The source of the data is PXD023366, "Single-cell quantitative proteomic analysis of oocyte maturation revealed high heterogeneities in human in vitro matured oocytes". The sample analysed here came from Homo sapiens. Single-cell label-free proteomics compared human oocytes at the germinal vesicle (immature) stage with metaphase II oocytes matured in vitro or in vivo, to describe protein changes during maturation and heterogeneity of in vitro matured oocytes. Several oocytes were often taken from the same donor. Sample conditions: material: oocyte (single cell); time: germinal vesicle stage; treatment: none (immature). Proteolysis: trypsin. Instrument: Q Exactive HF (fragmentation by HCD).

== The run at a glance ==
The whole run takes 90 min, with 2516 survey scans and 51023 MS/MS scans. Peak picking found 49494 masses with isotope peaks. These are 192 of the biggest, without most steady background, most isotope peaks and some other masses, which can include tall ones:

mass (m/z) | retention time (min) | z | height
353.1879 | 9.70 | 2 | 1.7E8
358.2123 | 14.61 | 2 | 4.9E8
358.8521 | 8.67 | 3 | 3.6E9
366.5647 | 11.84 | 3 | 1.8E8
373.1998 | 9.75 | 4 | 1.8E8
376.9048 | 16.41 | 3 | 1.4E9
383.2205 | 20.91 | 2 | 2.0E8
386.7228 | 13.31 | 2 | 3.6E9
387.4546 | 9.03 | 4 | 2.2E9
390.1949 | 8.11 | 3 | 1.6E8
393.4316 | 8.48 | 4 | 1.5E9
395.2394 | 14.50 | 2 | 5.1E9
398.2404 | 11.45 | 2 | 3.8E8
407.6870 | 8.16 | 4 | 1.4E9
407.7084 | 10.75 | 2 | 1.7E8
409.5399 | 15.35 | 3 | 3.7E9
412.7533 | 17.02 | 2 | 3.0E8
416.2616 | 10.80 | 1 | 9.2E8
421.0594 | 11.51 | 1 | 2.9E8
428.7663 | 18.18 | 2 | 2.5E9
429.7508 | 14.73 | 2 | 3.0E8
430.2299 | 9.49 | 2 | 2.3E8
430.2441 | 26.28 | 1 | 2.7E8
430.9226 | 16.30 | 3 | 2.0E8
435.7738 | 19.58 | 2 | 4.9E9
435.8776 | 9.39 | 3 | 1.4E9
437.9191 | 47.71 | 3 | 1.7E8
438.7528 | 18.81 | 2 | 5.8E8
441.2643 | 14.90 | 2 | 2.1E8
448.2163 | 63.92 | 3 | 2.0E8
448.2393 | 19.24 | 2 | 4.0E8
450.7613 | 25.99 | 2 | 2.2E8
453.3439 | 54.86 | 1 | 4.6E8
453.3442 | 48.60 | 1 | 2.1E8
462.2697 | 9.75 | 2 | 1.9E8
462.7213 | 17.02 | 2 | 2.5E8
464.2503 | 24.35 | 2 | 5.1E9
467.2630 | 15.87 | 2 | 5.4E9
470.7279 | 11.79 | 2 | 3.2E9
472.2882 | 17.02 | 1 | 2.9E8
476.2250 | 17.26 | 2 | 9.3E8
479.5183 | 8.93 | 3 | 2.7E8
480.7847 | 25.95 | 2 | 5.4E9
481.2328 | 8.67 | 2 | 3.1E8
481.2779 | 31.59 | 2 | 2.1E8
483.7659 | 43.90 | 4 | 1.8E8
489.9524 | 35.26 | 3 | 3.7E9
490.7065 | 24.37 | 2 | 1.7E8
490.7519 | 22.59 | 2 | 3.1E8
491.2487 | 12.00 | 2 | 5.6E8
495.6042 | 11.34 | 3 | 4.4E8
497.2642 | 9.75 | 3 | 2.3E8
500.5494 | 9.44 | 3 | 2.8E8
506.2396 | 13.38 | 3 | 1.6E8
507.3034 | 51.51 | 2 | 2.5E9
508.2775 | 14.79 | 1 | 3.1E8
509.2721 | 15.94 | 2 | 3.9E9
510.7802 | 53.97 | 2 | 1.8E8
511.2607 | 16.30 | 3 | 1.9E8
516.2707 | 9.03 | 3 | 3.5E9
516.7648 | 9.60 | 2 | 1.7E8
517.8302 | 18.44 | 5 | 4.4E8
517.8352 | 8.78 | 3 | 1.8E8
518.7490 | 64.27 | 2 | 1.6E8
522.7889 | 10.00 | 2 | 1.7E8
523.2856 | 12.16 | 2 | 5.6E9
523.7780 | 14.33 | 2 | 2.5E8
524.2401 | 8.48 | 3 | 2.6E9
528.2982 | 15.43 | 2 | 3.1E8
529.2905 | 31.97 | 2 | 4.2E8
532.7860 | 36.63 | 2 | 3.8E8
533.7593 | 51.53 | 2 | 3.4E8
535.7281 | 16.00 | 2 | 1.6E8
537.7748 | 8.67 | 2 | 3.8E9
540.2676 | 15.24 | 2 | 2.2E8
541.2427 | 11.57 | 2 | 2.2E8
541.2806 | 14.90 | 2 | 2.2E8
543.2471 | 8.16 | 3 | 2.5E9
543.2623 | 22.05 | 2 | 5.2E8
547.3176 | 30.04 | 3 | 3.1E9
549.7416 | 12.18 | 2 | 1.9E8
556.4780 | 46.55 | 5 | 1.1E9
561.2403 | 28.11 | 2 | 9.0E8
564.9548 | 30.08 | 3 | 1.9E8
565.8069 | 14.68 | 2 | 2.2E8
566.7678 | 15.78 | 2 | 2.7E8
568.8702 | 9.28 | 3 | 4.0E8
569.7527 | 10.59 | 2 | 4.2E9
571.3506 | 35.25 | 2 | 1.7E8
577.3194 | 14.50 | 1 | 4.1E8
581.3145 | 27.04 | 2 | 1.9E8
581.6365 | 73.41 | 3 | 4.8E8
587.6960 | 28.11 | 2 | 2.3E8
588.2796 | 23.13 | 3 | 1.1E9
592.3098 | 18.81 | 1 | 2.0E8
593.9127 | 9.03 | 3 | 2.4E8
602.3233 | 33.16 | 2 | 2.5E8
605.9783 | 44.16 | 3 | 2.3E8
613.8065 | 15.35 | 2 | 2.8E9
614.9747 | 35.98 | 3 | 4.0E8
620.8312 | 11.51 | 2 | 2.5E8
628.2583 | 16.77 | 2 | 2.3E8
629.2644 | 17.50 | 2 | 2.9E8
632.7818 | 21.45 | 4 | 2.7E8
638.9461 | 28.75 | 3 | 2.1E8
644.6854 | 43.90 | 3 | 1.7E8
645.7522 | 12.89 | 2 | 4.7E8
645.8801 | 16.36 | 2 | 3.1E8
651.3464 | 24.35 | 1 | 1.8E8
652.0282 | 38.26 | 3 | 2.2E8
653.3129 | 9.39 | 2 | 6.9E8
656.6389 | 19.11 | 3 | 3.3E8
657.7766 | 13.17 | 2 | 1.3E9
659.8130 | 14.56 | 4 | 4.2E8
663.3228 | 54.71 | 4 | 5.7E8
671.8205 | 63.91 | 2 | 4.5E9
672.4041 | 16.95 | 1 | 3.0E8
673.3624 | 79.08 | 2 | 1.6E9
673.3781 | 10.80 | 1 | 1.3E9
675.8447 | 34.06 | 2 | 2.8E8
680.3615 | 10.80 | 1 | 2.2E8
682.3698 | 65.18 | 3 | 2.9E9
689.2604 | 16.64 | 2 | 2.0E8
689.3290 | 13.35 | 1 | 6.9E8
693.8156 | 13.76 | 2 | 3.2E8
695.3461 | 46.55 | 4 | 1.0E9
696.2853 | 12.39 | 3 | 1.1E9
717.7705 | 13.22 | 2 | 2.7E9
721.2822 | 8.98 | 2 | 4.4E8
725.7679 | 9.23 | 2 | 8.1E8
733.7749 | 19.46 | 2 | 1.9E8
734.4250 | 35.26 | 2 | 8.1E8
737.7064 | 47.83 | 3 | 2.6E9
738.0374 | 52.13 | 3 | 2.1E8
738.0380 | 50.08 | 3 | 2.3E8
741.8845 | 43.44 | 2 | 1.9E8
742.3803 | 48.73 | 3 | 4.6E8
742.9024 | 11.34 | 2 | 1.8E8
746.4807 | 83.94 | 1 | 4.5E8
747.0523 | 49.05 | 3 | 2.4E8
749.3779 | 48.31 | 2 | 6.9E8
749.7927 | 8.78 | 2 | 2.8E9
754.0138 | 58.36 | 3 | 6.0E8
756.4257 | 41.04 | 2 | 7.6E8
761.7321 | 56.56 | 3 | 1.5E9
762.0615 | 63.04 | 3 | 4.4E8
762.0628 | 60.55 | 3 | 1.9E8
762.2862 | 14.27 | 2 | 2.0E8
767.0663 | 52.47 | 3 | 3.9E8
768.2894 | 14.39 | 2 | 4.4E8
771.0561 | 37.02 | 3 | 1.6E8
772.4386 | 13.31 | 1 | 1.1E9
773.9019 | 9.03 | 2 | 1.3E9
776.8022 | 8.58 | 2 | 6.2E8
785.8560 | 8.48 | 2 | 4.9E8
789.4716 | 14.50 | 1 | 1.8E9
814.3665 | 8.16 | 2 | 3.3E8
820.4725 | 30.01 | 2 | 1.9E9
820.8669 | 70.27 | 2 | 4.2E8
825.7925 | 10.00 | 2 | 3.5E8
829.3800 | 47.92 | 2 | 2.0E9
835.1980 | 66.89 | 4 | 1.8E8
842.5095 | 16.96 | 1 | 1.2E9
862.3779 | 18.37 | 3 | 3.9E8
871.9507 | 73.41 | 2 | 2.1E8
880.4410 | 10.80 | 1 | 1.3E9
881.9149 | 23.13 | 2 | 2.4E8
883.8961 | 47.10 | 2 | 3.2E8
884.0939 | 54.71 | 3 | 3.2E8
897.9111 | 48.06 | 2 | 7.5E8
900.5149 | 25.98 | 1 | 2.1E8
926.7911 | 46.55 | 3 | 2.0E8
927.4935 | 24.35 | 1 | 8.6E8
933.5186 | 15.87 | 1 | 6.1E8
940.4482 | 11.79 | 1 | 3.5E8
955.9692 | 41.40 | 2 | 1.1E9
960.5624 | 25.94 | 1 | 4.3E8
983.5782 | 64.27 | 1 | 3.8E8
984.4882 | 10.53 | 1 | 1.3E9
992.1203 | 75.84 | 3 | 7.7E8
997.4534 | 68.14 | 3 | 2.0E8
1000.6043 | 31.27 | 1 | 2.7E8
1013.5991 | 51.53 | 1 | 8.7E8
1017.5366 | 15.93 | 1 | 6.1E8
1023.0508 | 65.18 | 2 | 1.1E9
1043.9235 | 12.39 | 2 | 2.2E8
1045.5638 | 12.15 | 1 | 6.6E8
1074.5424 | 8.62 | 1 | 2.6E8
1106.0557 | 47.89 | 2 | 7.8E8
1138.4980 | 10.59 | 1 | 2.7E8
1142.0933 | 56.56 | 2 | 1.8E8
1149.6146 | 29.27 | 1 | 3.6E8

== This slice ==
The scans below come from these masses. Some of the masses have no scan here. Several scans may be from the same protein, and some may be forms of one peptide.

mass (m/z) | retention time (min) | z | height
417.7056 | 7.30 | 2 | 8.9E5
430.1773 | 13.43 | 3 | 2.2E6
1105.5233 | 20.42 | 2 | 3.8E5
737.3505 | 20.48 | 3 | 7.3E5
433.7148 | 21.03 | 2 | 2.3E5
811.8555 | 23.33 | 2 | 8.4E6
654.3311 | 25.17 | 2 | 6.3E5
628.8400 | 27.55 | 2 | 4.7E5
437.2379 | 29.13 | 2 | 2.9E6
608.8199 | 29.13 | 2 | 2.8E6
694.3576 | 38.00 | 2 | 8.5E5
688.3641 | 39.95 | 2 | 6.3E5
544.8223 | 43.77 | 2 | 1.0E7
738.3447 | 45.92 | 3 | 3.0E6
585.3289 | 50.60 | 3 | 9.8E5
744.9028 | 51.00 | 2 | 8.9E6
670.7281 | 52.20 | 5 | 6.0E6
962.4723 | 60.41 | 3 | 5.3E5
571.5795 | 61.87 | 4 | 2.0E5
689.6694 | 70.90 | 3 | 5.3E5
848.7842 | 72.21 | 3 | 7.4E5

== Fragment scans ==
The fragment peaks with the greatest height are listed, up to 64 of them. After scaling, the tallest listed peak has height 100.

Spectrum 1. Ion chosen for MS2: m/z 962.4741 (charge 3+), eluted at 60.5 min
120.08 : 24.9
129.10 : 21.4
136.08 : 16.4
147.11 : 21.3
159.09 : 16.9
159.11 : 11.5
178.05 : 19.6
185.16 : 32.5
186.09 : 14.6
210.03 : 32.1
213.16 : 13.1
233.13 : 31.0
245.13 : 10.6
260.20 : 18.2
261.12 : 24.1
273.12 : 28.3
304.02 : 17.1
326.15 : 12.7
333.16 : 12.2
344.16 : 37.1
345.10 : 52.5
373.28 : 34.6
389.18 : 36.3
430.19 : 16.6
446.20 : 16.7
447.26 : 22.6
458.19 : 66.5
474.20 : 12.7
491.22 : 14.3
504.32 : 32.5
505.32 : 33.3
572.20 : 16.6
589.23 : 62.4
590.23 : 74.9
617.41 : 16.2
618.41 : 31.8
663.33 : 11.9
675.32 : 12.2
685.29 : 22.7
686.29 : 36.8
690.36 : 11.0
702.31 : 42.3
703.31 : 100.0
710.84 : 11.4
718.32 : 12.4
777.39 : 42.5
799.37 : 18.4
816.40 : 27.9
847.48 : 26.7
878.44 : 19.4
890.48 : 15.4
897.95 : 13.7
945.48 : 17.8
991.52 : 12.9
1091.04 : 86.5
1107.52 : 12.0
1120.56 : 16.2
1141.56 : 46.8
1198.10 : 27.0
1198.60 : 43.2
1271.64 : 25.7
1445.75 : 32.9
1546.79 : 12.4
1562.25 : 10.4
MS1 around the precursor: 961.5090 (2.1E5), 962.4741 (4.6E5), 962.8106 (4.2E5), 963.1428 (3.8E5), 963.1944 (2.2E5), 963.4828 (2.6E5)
Assigned peaks:
- 1091.04: y19²⁺
- 1141.56: y20²⁺
- 1198.60: y21²⁺ 13C
- 344.16: b4
- 389.18: internal-TWT
- 1445.75: y13
- 273.12: b3
- 1198.10: y21²⁺
- 1271.64: y22²⁺
- 120.08: imm(F)
- 447.26: y4
- 129.10: y1-H2O
- 147.11: y1
- 159.09: imm(W)
- 136.08: imm(Y)
- 491.22: b5
- 474.20: b5-NH3
- 326.15: b4-H2O
- 1546.79: y14
- 333.16: internal-NAF
- 1107.52: y10
- 663.33: y6
Shortlist:
1. SANAFLTPSYTWTPLKTEVDESQATK, very likely, 90%
Protein: Disks large-associated protein 5 (DLGAP5, Q15398)

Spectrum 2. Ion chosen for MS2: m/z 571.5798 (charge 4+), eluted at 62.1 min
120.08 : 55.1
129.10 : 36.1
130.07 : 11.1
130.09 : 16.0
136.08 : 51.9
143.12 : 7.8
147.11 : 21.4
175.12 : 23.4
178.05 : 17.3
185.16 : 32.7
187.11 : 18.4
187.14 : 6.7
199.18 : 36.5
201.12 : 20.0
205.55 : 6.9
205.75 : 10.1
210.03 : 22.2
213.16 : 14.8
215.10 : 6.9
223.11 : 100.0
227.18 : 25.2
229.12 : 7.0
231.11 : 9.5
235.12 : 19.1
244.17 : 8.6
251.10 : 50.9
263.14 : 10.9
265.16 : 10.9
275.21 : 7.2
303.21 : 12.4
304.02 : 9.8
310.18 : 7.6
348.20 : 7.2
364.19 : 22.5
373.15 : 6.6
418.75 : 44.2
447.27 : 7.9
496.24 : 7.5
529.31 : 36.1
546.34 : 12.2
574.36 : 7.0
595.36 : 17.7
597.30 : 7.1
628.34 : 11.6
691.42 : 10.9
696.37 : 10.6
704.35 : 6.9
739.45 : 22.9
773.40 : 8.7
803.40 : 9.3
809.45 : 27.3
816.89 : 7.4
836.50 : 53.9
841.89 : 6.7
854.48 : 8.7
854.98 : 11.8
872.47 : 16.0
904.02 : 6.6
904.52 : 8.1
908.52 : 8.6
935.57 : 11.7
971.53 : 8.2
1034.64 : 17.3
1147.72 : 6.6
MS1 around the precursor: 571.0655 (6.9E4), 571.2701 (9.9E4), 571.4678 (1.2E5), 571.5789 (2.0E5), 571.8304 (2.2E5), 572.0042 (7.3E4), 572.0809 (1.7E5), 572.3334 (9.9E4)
Assigned peaks:
- 223.11: a2
- 836.50: y7
- 136.08: imm(Y)
- 251.10: b2
- 418.75: y7²⁺
- 199.18: internal-LL-CO
- 529.31: y4
- 185.16: internal-LV-CO
- 227.18: internal-LL
- 175.12: y1
- 739.45: y6
- 364.19: b3
- 235.12: internal-PH
- 1034.64: y9
- 213.16: internal-LV
- 303.21: y2
- 546.34: internal-PHIVV
- 854.98: y14²⁺ 13C
- 935.57: y8
- 691.42: y12²⁺
- 263.14: internal-VY
- 265.16: y4²⁺
- 854.48: y14²⁺
- 904.52: y15²⁺ 13C
- 447.27: internal-PHIV
- 348.20: internal-PHI
- 574.36: y10²⁺
- 1147.72: y10
- 904.02: y15²⁺
Shortlist:
1. SYLLVYYPHIVVPPLPEKR, near certain, 99%
Protein: Sorting nexin-4 (SNX4, O95219)

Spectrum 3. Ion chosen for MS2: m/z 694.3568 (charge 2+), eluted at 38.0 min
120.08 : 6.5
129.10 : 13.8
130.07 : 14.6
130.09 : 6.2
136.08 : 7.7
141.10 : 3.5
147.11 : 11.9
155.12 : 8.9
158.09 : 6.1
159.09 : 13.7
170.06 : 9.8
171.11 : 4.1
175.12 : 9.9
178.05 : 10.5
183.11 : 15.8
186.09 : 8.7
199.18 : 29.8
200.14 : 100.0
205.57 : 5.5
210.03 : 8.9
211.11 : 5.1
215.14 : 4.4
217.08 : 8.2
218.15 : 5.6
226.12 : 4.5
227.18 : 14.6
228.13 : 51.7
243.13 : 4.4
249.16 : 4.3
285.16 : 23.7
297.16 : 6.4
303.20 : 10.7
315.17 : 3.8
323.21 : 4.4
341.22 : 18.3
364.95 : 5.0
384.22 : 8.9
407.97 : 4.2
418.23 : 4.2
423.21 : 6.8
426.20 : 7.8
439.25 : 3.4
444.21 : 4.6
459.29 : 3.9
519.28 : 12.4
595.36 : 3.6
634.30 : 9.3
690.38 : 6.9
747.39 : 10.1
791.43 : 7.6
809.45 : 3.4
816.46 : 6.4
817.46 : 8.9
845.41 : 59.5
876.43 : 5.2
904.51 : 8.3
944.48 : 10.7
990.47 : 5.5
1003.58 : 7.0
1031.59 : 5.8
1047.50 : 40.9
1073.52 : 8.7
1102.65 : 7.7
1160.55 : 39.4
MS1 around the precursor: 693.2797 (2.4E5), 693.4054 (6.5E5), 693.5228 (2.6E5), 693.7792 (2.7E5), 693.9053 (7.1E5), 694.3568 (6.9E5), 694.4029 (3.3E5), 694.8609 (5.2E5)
Assigned peaks:
- 200.14: a2
- 228.13: b2
- 1047.50: y10
- 285.16: internal-LGN
- 341.22: b3
- 129.10: y1-H2O
- 519.28: y5
- 147.11: y1
- 303.20: y3
- 747.39: y7
- 634.30: y6
- 130.09: y1-NH3
- 990.47: y9
- 876.43: y8
- 211.11: b2-NH3
- 323.21: b3-H2O
- 418.23: y4
Shortlist:
1. NLLGNELDTDGVK, near certain, 99%
Protein: NACHT, LRR and PYD domains-containing protein 13 (NLRP13, Q86W25)

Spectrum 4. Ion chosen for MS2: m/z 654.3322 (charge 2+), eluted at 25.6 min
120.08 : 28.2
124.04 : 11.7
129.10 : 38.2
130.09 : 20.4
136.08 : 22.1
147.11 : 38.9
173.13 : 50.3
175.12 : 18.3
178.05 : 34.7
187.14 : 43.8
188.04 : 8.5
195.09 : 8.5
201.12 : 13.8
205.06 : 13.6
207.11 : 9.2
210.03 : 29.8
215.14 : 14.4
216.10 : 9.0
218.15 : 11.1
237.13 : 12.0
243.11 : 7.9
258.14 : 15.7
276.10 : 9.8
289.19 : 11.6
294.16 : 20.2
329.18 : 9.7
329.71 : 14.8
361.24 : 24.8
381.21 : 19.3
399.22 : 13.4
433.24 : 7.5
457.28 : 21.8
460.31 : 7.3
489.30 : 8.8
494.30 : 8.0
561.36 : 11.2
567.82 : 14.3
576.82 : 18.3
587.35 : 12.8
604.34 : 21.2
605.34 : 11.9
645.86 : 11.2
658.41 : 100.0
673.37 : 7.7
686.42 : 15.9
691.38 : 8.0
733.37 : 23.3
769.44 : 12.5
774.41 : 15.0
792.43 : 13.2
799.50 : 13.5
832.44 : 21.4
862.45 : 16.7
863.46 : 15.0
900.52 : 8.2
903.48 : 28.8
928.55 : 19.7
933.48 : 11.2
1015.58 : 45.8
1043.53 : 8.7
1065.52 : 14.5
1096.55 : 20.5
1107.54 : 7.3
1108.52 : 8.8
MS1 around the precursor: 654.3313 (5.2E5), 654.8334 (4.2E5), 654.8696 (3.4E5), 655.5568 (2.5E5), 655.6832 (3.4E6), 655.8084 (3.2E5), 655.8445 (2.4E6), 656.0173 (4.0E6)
Assigned peaks:
- 173.13: a2
- 147.11: y1
- 129.10: y1-H2O
- 903.48: y9
- 733.37: y7
- 832.44: y8
- 130.09: y1-NH3
- 294.16: y6-NH3²⁺
- 258.14: b3
- 201.12: b2
- 289.19: y3
- 218.15: y2
- 276.10: internal-GM[+15.9949]A
- 489.30: y5
- 1043.53: y11-CH4SO
- 1107.54: y11
Shortlist:
1. SLGM[+15.9949]AVEDTVAAK, near certain, 99%
Protein: Ketimine reductase mu-crystallin (CRYM, Q14894)

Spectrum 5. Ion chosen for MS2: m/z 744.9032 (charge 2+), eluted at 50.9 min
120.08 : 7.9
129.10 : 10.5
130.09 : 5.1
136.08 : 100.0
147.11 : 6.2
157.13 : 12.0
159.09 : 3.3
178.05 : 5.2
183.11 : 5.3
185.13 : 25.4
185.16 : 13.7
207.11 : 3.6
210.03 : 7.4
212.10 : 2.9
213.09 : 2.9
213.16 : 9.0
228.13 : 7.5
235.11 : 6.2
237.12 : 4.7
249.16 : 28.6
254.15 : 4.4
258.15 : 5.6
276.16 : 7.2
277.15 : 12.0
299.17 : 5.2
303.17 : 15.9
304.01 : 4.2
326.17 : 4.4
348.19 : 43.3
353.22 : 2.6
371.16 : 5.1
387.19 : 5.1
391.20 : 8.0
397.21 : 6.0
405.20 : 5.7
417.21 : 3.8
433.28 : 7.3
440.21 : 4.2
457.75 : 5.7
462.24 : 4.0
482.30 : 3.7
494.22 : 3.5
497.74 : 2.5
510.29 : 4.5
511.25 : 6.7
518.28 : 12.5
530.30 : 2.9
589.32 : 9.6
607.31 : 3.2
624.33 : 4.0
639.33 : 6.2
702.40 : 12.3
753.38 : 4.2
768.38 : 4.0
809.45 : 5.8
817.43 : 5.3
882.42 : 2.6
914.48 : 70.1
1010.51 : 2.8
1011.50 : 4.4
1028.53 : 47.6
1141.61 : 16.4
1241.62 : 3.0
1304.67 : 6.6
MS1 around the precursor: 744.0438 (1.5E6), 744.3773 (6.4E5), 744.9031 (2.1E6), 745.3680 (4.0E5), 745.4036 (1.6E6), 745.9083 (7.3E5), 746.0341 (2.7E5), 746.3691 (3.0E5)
Assigned peaks:
- 136.08: imm(Y)
- 914.48: y8
- 1028.53: y9
- 348.19: b3
- 249.16: internal-YI-CO
- 185.13: b2
- 1141.61: y10
- 518.28: y4
- 702.40: y6
- 277.15: internal-YI
- 157.13: a2
- 129.10: y1-H2O
- 589.32: y5
- 391.20: internal-YIN
- 228.13: internal-IN
- 276.16: y2
- 1304.67: y11
- 147.11: y1
- 639.33: internal-PDLALE
- 235.11: internal-AY
- 397.21: internal-PDLA
- 405.20: y3
- 457.75: y8²⁺
- 258.15: y2-H2O
- 817.43: y7
- 387.19: y3-H2O
- 130.09: y1-NH3
- 510.29: internal-PDLAL
- 1011.50: y9-NH3
- 326.17: internal-PDL
- 440.21: internal-INPD
- 462.24: internal-AYIN
- 207.11: internal-AY-CO
- 212.10: internal-NP
- 213.09: internal-PD
- 1010.51: y9-H2O
Shortlist:
1. LAYINPDLALEEK, near certain, 99%
Protein: Stress-induced-phosphoprotein 1 (STIP1, P31948)

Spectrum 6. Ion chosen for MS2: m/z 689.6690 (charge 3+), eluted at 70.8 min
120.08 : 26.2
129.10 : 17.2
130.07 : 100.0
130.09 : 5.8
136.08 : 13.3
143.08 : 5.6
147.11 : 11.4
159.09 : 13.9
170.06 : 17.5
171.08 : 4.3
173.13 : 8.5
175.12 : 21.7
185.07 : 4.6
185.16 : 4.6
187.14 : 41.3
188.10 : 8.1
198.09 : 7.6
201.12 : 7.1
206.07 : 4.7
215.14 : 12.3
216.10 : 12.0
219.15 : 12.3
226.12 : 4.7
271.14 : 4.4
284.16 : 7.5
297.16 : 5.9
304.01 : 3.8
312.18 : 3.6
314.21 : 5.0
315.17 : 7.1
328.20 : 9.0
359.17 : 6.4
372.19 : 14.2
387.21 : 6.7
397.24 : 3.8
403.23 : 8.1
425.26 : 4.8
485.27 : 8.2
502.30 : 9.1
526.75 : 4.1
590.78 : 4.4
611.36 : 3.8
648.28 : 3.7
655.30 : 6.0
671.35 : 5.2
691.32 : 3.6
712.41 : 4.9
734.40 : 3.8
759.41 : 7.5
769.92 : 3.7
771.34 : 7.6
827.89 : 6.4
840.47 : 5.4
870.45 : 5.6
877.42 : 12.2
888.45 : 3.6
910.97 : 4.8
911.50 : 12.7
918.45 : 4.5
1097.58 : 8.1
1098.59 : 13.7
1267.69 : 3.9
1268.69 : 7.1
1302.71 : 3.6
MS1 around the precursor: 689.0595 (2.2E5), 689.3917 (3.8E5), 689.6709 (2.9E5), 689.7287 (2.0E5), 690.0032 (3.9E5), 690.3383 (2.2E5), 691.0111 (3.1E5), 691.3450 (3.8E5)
Assigned peaks:
- 120.08: imm(F)
- 175.12: y1
- 159.09: imm(W)
- 216.10: b2
- 502.30: y4
- 485.27: y4-NH3
- 403.23: y3
- 188.10: a2
- 198.09: b2-H2O
- 759.41: y6
- 315.17: b3
- 297.16: b3-H2O
- 671.35: y5-NH3
Shortlist:
1. NTVVLFVPQQEAWVVER with an iron(III) ion in place of three protons (+52.911 Da) (unlocalised), toss-up, 40%
Protein: Stomatin-like protein 2, mitochondrial (STOML2, Q9UJZ1), if the peptide is right

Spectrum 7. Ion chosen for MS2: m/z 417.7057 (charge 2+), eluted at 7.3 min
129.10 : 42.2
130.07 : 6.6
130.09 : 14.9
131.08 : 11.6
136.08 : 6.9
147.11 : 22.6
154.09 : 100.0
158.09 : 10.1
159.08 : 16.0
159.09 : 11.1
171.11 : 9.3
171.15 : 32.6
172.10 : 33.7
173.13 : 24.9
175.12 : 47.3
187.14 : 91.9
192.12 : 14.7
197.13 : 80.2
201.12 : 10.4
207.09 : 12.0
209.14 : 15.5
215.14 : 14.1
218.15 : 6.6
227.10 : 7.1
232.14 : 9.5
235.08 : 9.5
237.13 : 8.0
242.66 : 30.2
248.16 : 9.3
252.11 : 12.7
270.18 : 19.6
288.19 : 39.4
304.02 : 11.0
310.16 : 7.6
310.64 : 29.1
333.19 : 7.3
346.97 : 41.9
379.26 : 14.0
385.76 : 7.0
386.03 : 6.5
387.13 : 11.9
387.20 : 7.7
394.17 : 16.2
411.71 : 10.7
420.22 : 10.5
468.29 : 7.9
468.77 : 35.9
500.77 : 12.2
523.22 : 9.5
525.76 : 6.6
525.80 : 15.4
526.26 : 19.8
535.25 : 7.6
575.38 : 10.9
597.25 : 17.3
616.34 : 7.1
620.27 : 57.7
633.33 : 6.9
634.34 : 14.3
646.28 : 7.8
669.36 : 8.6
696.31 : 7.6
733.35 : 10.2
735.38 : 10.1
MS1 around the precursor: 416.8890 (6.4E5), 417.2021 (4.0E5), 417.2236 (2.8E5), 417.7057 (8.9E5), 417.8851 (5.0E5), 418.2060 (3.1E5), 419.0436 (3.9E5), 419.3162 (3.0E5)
Assigned peaks:
- 187.14: a2
- 197.13: b2-H2O
- 620.27: y5
- 129.10: y1-H2O
- 310.64: y5²⁺
- 147.11: y1
- 394.17: y3
- 130.09: y1-NH3
- 215.14: b2
- 387.13: internal-PEC[+57.0215]
- 733.35: y6
- 523.22: y4
Shortlist:
1. TLPEC[+57.0215]SK, near certain, 98%
Protein: Afamin (AFM, P43652)

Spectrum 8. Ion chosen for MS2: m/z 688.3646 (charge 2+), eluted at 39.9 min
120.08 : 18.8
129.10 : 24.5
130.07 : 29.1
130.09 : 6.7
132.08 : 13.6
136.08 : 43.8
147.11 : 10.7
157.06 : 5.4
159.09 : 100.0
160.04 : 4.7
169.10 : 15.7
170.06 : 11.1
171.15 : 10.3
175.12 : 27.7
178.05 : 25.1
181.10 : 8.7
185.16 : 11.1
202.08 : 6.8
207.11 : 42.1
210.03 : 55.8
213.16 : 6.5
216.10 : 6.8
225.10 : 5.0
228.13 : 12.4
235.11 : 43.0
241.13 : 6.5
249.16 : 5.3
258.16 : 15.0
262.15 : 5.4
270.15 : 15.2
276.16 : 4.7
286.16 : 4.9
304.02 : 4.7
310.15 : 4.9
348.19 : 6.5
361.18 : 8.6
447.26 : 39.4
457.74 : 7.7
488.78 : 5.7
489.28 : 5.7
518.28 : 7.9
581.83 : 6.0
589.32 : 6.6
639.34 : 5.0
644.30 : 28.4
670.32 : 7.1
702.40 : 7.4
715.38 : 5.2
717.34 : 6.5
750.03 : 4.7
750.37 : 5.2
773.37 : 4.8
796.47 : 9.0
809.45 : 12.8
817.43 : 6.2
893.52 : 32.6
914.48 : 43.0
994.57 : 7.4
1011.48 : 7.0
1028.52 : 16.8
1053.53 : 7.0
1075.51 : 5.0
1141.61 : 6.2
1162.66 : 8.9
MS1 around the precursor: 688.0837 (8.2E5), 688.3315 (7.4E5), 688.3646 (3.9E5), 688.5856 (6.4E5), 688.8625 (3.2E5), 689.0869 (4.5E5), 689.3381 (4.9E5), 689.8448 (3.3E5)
Relative to scan 5, the neutral mass is about 113.08 Da lighter. The peaks in common include scan 5's y4, y5, y6, y7, y8, y8²⁺, y9 and y10. Shifted by that mass: scan 5's b3 to 235.11 (b2 here).
Assigned peaks:
- 136.08: imm(Y)
- 914.48: y8
- 235.11: b2
- 207.11: a2
- 129.10: y1-H2O
- 1028.52: y9
- 147.11: y1
- 518.28: y4
- 457.74: y8²⁺
- 702.40: y6
- 130.09: y1-NH3
- 589.32: y5
- 348.19: b3
- 817.43: y7
- 1141.61: y10
- 639.34: internal-PDLALE
- 276.16: y2
Shortlist:
1. AYINPDLALEEK, very likely, 90%
Protein: Stress-induced-phosphoprotein 1 (STIP1, P31948)

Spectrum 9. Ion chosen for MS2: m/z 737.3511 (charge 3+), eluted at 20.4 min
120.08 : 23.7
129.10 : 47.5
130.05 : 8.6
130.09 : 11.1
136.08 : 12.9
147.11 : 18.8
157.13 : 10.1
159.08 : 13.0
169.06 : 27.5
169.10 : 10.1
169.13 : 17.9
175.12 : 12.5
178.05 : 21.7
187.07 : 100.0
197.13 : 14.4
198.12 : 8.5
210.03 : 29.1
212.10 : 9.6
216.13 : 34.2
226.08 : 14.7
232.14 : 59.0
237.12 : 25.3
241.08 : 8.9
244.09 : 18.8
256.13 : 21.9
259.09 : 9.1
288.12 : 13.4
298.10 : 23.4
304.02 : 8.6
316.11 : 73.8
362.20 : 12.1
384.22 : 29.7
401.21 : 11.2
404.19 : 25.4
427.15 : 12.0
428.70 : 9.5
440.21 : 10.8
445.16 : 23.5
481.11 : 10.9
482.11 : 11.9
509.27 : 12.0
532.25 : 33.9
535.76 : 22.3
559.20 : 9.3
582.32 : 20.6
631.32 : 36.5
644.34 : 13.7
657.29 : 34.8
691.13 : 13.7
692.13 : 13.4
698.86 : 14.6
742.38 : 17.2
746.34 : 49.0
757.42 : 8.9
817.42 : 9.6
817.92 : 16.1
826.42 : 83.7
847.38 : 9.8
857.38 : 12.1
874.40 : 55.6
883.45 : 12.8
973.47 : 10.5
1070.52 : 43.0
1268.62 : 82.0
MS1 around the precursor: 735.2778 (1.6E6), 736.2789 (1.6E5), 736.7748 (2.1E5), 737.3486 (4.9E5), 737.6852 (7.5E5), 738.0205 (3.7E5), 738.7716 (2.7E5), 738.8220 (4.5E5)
Assigned peaks:
- 187.07: b2
- 826.42: y16²⁺
- 1268.62: y12
- 316.11: b3
- 232.14: y2
- 874.40: y8
- 746.34: y7
- 1070.52: y10
- 631.32: y6
- 216.13: internal-SK
- 532.25: y5
- 384.22: internal-PASK
- 169.06: b2-H2O
- 404.19: y4
- 445.16: b4
- 298.10: b3-H2O
- 535.76: y10²⁺
- 256.13: internal-PAS
- 582.32: internal-PASKPT
- 244.09: internal-EN
- 169.13: internal-PV-CO
- 742.38: y14²⁺
- 817.92: y16-NH3²⁺
- 226.08: internal-EN-H2O
- 698.86: y13²⁺
- 197.13: internal-PV
- 288.12: a3
- 159.08: a2
- 883.45: y17²⁺
- 175.12: y1
- 857.38: y8-NH3
- 427.15: b4-H2O
- 440.21: internal-PVQD
- 973.47: y9
- 169.10: internal-PA
- 212.10: internal-NP
- 817.42: y16-H2O²⁺
- 428.70: y8-H2O²⁺
- 559.20: b5
- 259.09: internal-EE
- 241.08: internal-EE-H2O
- 130.05: b1
- 198.12: internal-SK-H2O
Shortlist:
1. [+42.0106]-SGEENPASKPTPVQDVQGDGR, near certain, 99%
Protein: Platelet-activating factor acetylhydrolase IB subunit alpha1 (PAFAH1B3, Q15102)

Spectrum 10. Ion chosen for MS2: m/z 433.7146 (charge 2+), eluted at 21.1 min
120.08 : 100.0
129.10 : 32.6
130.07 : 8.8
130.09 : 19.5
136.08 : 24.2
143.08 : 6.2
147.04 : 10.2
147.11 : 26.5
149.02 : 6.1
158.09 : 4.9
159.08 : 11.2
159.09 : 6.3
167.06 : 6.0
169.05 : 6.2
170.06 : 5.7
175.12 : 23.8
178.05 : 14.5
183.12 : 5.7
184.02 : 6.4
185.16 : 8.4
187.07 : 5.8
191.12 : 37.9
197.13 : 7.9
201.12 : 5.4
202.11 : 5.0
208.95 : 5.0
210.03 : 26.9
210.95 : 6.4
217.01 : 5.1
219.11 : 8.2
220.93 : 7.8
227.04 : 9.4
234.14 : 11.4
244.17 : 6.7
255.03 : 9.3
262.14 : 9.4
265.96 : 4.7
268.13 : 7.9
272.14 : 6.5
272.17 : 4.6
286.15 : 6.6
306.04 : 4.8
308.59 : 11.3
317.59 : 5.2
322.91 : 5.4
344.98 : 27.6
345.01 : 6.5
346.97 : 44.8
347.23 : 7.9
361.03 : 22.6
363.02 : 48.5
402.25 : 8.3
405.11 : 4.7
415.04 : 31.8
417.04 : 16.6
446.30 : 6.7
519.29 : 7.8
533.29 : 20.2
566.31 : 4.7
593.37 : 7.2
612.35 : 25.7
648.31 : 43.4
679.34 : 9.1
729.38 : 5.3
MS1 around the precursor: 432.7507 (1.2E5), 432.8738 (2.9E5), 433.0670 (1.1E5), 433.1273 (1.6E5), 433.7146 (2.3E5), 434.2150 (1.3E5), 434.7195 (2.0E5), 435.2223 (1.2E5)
Assigned peaks:
- 120.08: imm(F)
- 648.31: y5
- 191.12: a2
- 175.12: y1
- 533.29: y4
- 402.25: y3
- 219.11: b2
- 272.14: y2-NH3
- 158.09: y1-NH3
Shortlist:
1. AFDMINR, near certain, 98%
Protein: Probable serine carboxypeptidase CPVL (CPVL, Q9H3G5)

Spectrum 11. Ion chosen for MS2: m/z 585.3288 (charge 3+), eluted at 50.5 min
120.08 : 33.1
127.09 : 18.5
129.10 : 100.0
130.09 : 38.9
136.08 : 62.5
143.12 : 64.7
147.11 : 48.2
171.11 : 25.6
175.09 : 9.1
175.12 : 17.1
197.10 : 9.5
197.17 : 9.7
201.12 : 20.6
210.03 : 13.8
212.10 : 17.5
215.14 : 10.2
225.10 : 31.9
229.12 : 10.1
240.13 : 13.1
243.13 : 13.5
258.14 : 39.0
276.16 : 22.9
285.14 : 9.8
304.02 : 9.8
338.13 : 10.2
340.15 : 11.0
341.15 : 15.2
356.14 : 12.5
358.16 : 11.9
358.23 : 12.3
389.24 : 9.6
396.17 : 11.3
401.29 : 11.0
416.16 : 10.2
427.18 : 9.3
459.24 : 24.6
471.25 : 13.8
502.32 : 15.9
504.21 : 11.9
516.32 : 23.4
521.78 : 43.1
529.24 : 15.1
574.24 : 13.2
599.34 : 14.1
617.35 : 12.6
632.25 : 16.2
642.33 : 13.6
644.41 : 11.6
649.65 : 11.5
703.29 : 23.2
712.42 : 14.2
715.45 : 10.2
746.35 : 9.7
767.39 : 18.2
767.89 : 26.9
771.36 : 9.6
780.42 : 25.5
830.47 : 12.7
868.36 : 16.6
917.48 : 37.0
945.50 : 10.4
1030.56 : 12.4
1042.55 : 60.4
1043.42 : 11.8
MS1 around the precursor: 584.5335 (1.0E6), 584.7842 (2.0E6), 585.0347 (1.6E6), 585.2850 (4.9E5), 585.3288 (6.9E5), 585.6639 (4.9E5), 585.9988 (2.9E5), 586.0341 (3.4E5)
Assigned peaks:
- 1042.55: y9
- 521.78: y9²⁺
- 516.32: y4
- 175.12: y1
- 712.42: b6
- 599.34: b5
- 830.47: y7
- 358.23: y6²⁺
- 644.41: y5
- 401.29: y3
- 945.50: y8
- 715.45: y6
Shortlist:
1. KLELDIPDDAKDLIR, near certain, 99%
Protein: Disks large-associated protein 5 (DLGAP5, Q15398)
Probable co-eluting peptide: VAMSHFEPNEYIHYDLLEK, charge 4, m/z 584.53; its peaks: y1 147.11, b2 171.11, y2 276.16, y3 389.24, y4 502.32, y5 617.35, y6 780.42, y7 917.48

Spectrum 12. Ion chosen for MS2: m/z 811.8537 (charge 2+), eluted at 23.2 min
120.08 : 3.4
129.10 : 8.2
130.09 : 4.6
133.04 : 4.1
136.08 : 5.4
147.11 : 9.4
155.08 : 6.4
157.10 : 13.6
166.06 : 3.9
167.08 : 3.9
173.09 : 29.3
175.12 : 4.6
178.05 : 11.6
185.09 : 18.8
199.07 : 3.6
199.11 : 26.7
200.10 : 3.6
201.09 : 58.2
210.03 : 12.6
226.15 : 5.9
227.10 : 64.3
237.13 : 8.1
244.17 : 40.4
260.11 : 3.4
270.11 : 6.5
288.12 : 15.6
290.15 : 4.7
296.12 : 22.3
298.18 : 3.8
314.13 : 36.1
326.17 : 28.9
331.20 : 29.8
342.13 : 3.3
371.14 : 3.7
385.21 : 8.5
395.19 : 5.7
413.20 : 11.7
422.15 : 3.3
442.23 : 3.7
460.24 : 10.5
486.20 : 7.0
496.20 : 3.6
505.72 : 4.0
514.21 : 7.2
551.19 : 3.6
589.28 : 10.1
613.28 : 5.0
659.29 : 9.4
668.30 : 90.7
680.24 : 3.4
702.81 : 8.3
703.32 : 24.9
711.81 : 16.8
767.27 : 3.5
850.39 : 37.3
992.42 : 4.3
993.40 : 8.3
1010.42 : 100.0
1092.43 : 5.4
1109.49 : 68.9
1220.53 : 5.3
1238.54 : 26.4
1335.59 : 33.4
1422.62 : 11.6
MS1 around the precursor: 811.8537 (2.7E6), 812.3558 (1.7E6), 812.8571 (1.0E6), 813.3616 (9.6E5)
Assigned peaks:
- 1010.42: y8
- 668.30: y11²⁺
- 1109.49: y9
- 227.10: internal-PE
- 201.09: b2
- 244.17: y2
- 850.39: y7
- 314.13: internal-ESP
- 1335.59: y11
- 331.20: y3
- 173.09: a2
- 326.17: internal-PEV
- 199.11: internal-PE-CO
- 1238.54: y10
- 703.32: y6
- 296.12: internal-ESP-H2O
- 185.09: internal-SP
- 711.81: y12²⁺
- 288.12: b3
- 157.10: internal-SP-CO
- 413.20: internal-SPEV
- 1422.62: y12
- 460.24: y4
- 589.28: y5
- 147.11: y1
- 659.29: y11-H2O²⁺
- 702.81: y12-H2O²⁺
- 993.40: y8-NH3
- 129.10: y1-H2O
- 514.21: b5
- 486.20: internal-PEVC[+57.0215]
- 270.11: b3-H2O
- 226.15: y2-H2O
- 1220.53: y10-H2O
- 613.28: b6
- 130.09: y1-NH3
- 992.42: y8-H2O
- 133.04: imm(C(cam))
- 505.72: y8²⁺
- 167.08: internal-SP-H2O
- 442.23: y4-H2O
- 551.19: internal-C[+57.0215]FNE
- 496.20: b5-H2O
- 120.08: imm(F)
- 260.11: internal-VC[+57.0215]
- 422.15: internal-C[+57.0215]FN
Shortlist:
1. AESPEVC[+57.0215]FNEESPK, near certain, 99%
Protein: Afamin (AFM, P43652)

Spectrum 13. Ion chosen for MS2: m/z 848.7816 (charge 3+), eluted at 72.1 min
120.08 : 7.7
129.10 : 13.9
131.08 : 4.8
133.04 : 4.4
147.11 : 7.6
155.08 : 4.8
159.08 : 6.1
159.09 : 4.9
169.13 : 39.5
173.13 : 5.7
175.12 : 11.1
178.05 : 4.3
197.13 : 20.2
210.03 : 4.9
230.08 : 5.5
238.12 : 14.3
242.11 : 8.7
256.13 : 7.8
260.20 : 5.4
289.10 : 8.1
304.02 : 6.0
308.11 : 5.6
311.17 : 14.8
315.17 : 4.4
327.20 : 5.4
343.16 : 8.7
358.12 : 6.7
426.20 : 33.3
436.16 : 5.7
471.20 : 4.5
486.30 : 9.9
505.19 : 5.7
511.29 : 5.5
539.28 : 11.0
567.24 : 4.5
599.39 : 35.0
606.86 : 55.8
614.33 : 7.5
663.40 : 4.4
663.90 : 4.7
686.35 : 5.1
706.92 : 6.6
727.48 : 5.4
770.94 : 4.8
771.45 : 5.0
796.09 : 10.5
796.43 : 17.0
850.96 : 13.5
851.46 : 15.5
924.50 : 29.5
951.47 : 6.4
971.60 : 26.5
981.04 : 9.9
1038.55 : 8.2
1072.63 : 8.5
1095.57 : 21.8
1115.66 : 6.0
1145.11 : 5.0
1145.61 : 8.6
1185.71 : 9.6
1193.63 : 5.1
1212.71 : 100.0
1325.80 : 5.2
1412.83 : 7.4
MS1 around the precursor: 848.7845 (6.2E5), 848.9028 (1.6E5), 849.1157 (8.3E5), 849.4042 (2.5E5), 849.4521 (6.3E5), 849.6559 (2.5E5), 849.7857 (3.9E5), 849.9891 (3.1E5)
Assigned peaks:
- 1212.71: y11
- 606.86: y11²⁺
- 169.13: internal-PV-CO
- 599.39: y5
- 426.20: internal-PVND
- 924.50: y16²⁺
- 971.60: y8
- 1095.57: y19²⁺
- 197.13: internal-PV
- 796.43: y21³⁺ 13C
- 851.46: y15²⁺ 13C
- 311.17: internal-PVN
- 238.12: b3-H2O
- 850.96: y15²⁺
- 175.12: y1
- 539.28: internal-PVNDI
- 796.09: y21³⁺
- 486.30: y8²⁺
- 981.04: y17²⁺
- 343.16: internal-NDI
- 242.11: internal-PGS
- 1145.61: y20²⁺ 13C
- 1038.55: y18²⁺
- 289.10: internal-C[+57.0215]Q
- 256.13: b3
- 120.08: imm(F)
- 614.33: internal-PGSPFK
- 1412.83: y13
- 706.92: y13²⁺
- 159.08: b2
- 1115.66: y10
- 436.16: internal-FC[+57.0215]Q
- 308.11: internal-FC[+57.0215]
- 230.08: internal-ND
- 727.48: y6
- 1325.80: y12
- 686.35: internal-PVNDIF
- 1193.63: y21²⁺
- 771.45: y14²⁺ 13C
- 1145.11: y20²⁺
- 770.94: y14²⁺
- 155.08: internal-PG
- 131.08: a2
- 663.90: y12²⁺ 13C
- 567.24: b6-NH3
- 663.40: y12²⁺
- 133.04: imm(C(cam))
Shortlist:
1. ASPVNDIFC[+57.0215]QSLPGSPFKPLTLR, near certain, 99%
Protein: Endoplasmic reticulum lectin 1 (ERLEC1, Q96DZ1)

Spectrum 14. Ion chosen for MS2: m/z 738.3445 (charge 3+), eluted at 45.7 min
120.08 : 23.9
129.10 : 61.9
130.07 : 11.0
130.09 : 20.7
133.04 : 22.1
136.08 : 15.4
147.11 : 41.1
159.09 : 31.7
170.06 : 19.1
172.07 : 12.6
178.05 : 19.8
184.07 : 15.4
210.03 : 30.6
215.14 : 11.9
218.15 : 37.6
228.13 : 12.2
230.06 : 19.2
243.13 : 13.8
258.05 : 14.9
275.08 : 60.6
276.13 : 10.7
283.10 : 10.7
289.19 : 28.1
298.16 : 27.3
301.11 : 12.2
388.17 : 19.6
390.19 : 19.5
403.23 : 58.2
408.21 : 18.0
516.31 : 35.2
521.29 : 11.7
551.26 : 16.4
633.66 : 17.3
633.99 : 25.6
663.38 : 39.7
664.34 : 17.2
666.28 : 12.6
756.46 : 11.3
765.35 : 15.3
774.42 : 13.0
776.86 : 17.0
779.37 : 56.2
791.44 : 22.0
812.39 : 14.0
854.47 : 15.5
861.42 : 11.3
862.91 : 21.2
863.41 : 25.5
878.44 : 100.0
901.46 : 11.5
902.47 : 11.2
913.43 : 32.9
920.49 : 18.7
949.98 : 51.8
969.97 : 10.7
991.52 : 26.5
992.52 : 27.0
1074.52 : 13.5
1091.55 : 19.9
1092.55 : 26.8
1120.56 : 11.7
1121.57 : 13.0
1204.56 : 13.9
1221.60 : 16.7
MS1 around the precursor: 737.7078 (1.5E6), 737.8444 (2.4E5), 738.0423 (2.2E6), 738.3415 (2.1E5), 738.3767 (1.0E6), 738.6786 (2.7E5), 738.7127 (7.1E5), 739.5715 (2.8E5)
Assigned peaks:
- 129.10: y1-H2O
- 275.08: b2
- 147.11: y1
- 913.43: y16²⁺
- 863.41: y15²⁺ 13C
- 120.08: imm(F)
- 133.04: a1
- 862.91: y15²⁺
- 130.09: y1-NH3
- 388.17: b3
- 408.21: y4
- 776.86: y13²⁺
- 854.47: y8
- 258.05: b2-NH3
- 812.39: y14²⁺
- 521.29: y5
- 969.97: y17²⁺
Shortlist:
1. C[+57.0215]NLTTAC[+57.0215]C[+57.0215]QHLFSVLSSSK, near certain, 98%
Protein: NACHT, LRR and PYD domains-containing protein 13 (NLRP13, Q86W25)

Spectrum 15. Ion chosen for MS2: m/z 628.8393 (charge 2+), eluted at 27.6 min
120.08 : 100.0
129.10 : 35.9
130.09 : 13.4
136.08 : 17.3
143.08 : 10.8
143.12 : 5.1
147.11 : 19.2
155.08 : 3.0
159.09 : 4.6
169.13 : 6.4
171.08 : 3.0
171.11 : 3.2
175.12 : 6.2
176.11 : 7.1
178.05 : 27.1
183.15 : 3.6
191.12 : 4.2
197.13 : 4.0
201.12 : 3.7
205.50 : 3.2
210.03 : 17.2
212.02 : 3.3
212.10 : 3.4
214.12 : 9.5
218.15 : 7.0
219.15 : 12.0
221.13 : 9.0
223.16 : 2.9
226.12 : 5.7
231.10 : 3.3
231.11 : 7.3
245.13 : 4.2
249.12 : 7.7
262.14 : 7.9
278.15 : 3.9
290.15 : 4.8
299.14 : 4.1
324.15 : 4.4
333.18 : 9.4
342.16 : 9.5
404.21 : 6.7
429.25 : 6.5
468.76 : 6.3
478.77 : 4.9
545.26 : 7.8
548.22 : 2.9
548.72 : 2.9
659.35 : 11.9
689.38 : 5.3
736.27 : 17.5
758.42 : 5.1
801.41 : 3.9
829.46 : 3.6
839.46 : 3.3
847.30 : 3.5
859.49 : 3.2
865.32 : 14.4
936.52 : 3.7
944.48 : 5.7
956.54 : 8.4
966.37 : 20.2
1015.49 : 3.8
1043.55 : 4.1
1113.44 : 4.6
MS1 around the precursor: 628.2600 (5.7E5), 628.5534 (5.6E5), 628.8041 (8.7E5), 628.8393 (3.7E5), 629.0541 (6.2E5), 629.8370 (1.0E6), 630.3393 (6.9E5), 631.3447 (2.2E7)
Against scan 11, the neutral mass is about 497.30 Da lighter. Shifted by that mass: scan 11's y5 to 147.11 (y1 here), y6 to 218.15 (y2 here), y7 to 333.18 (y3 here), y9 to 545.26 (y5 here).
Assigned peaks:
- 129.10: y1-H2O
- 147.11: y1
- 130.09: y1-NH3
- 333.18: y3
- 545.26: y5
- 218.15: y2
- 1015.49: y9
- 201.12: y2-NH3
Shortlist:
1. KLELDIPDDAK, very likely, 90%
Protein: Disks large-associated protein 5 (DLGAP5, Q15398)

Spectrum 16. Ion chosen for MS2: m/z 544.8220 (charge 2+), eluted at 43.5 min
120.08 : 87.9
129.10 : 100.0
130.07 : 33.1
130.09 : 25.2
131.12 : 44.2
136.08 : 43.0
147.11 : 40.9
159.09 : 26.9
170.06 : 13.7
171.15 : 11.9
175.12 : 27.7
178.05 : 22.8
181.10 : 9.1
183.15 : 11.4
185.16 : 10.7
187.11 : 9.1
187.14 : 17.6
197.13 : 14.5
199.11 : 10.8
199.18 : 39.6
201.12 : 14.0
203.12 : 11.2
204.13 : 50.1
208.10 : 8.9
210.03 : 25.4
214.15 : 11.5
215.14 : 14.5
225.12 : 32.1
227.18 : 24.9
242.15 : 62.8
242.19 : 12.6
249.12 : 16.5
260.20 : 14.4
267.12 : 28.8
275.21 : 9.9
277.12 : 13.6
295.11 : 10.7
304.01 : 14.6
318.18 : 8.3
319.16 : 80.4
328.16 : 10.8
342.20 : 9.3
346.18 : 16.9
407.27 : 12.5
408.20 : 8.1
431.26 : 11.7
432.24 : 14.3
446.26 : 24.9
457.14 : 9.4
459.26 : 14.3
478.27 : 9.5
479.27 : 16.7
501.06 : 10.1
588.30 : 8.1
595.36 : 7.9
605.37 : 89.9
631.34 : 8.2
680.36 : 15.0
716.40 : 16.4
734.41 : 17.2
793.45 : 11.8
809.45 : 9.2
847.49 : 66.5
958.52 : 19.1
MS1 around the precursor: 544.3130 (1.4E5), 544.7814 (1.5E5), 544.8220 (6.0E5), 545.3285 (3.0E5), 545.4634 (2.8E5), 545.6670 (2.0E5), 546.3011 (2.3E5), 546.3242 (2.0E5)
Assigned peaks:
- 129.10: y1-H2O
- 605.37: y5
- 120.08: imm(F)
- 847.49: y7
- 242.15: b2
- 147.11: y1
- 225.12: b2-NH3
- 130.09: y1-NH3
- 958.52: y8-NH3
- 734.41: y6
- 346.18: internal-PTF
- 479.27: y8-H2O²⁺
- 716.40: y6-H2O
- 260.20: y2
- 459.26: internal-PTFI
- 242.19: y2-H2O
- 407.27: y3
- 214.15: a2
- 328.16: internal-PTF-H2O
Shortlist:
1. IQLEPTFIK, near certain, 99%
Protein: Stress-induced-phosphoprotein 1 (STIP1, P31948)

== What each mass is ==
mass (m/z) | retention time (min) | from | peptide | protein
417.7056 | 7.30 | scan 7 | TLPEC[+57.0215]SK | AFM
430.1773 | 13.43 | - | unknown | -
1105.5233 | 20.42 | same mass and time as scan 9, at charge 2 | [+42.0106]-SGEENPASKPTPVQDVQGDGR | PAFAH1B3
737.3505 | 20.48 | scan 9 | [+42.0106]-SGEENPASKPTPVQDVQGDGR | PAFAH1B3
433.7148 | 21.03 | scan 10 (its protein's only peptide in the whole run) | AFDMINR | CPVL (rests on one peptide)
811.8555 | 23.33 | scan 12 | AESPEVC[+57.0215]FNEESPK | AFM
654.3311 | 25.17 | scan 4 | SLGM[+15.9949]AVEDTVAAK | CRYM
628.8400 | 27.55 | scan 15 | KLELDIPDDAK | DLGAP5
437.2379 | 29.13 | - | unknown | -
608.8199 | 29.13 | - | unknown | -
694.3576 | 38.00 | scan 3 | NLLGNELDTDGVK | NLRP13
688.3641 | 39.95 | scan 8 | AYINPDLALEEK | STIP1
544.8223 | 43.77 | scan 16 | IQLEPTFIK | STIP1
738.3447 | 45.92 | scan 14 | C[+57.0215]NLTTAC[+57.0215]C[+57.0215]QHLFSVLSSSK | NLRP13
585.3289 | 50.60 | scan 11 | KLELDIPDDAKDLIR | DLGAP5
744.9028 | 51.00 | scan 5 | LAYINPDLALEEK | STIP1
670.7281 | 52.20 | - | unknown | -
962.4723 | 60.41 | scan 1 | SANAFLTPSYTWTPLKTEVDESQATK | DLGAP5
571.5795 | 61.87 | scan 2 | SYLLVYYPHIVVPPLPEKR | SNX4
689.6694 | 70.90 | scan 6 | NTVVLFVPQQEAWVVER + an iron(III) ion in place of three protons (+52.911 Da) (site open) (only a guess) | STOML2, if the peptide is right
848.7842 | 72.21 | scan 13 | ASPVNDIFC[+57.0215]QSLPGSPFKPLTLR | ERLEC1

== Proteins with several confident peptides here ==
- Scans 1, 11 and 15: 3 peptides of Disks large-associated protein 5 (DLGAP5, Q15398). These scans cover residues 332-357 and 454-468 of its 846 residues.
- Scans 3 and 14: 2 peptides of NACHT, LRR and PYD domains-containing protein 13 (NLRP13, Q86W25). These scans cover residues 990-1008 and 1014-1026 of its 1043 residues.
- Scans 5, 8 and 16: 3 peptides of Stress-induced-phosphoprotein 1 (STIP1, P31948). These scans cover residues 352-364 and 421-429 of its 543 residues.
- Scans 7 and 12: 2 peptides of Afamin (AFM, P43652). These scans cover residues 82-88 and 583-596 of its 599 residues.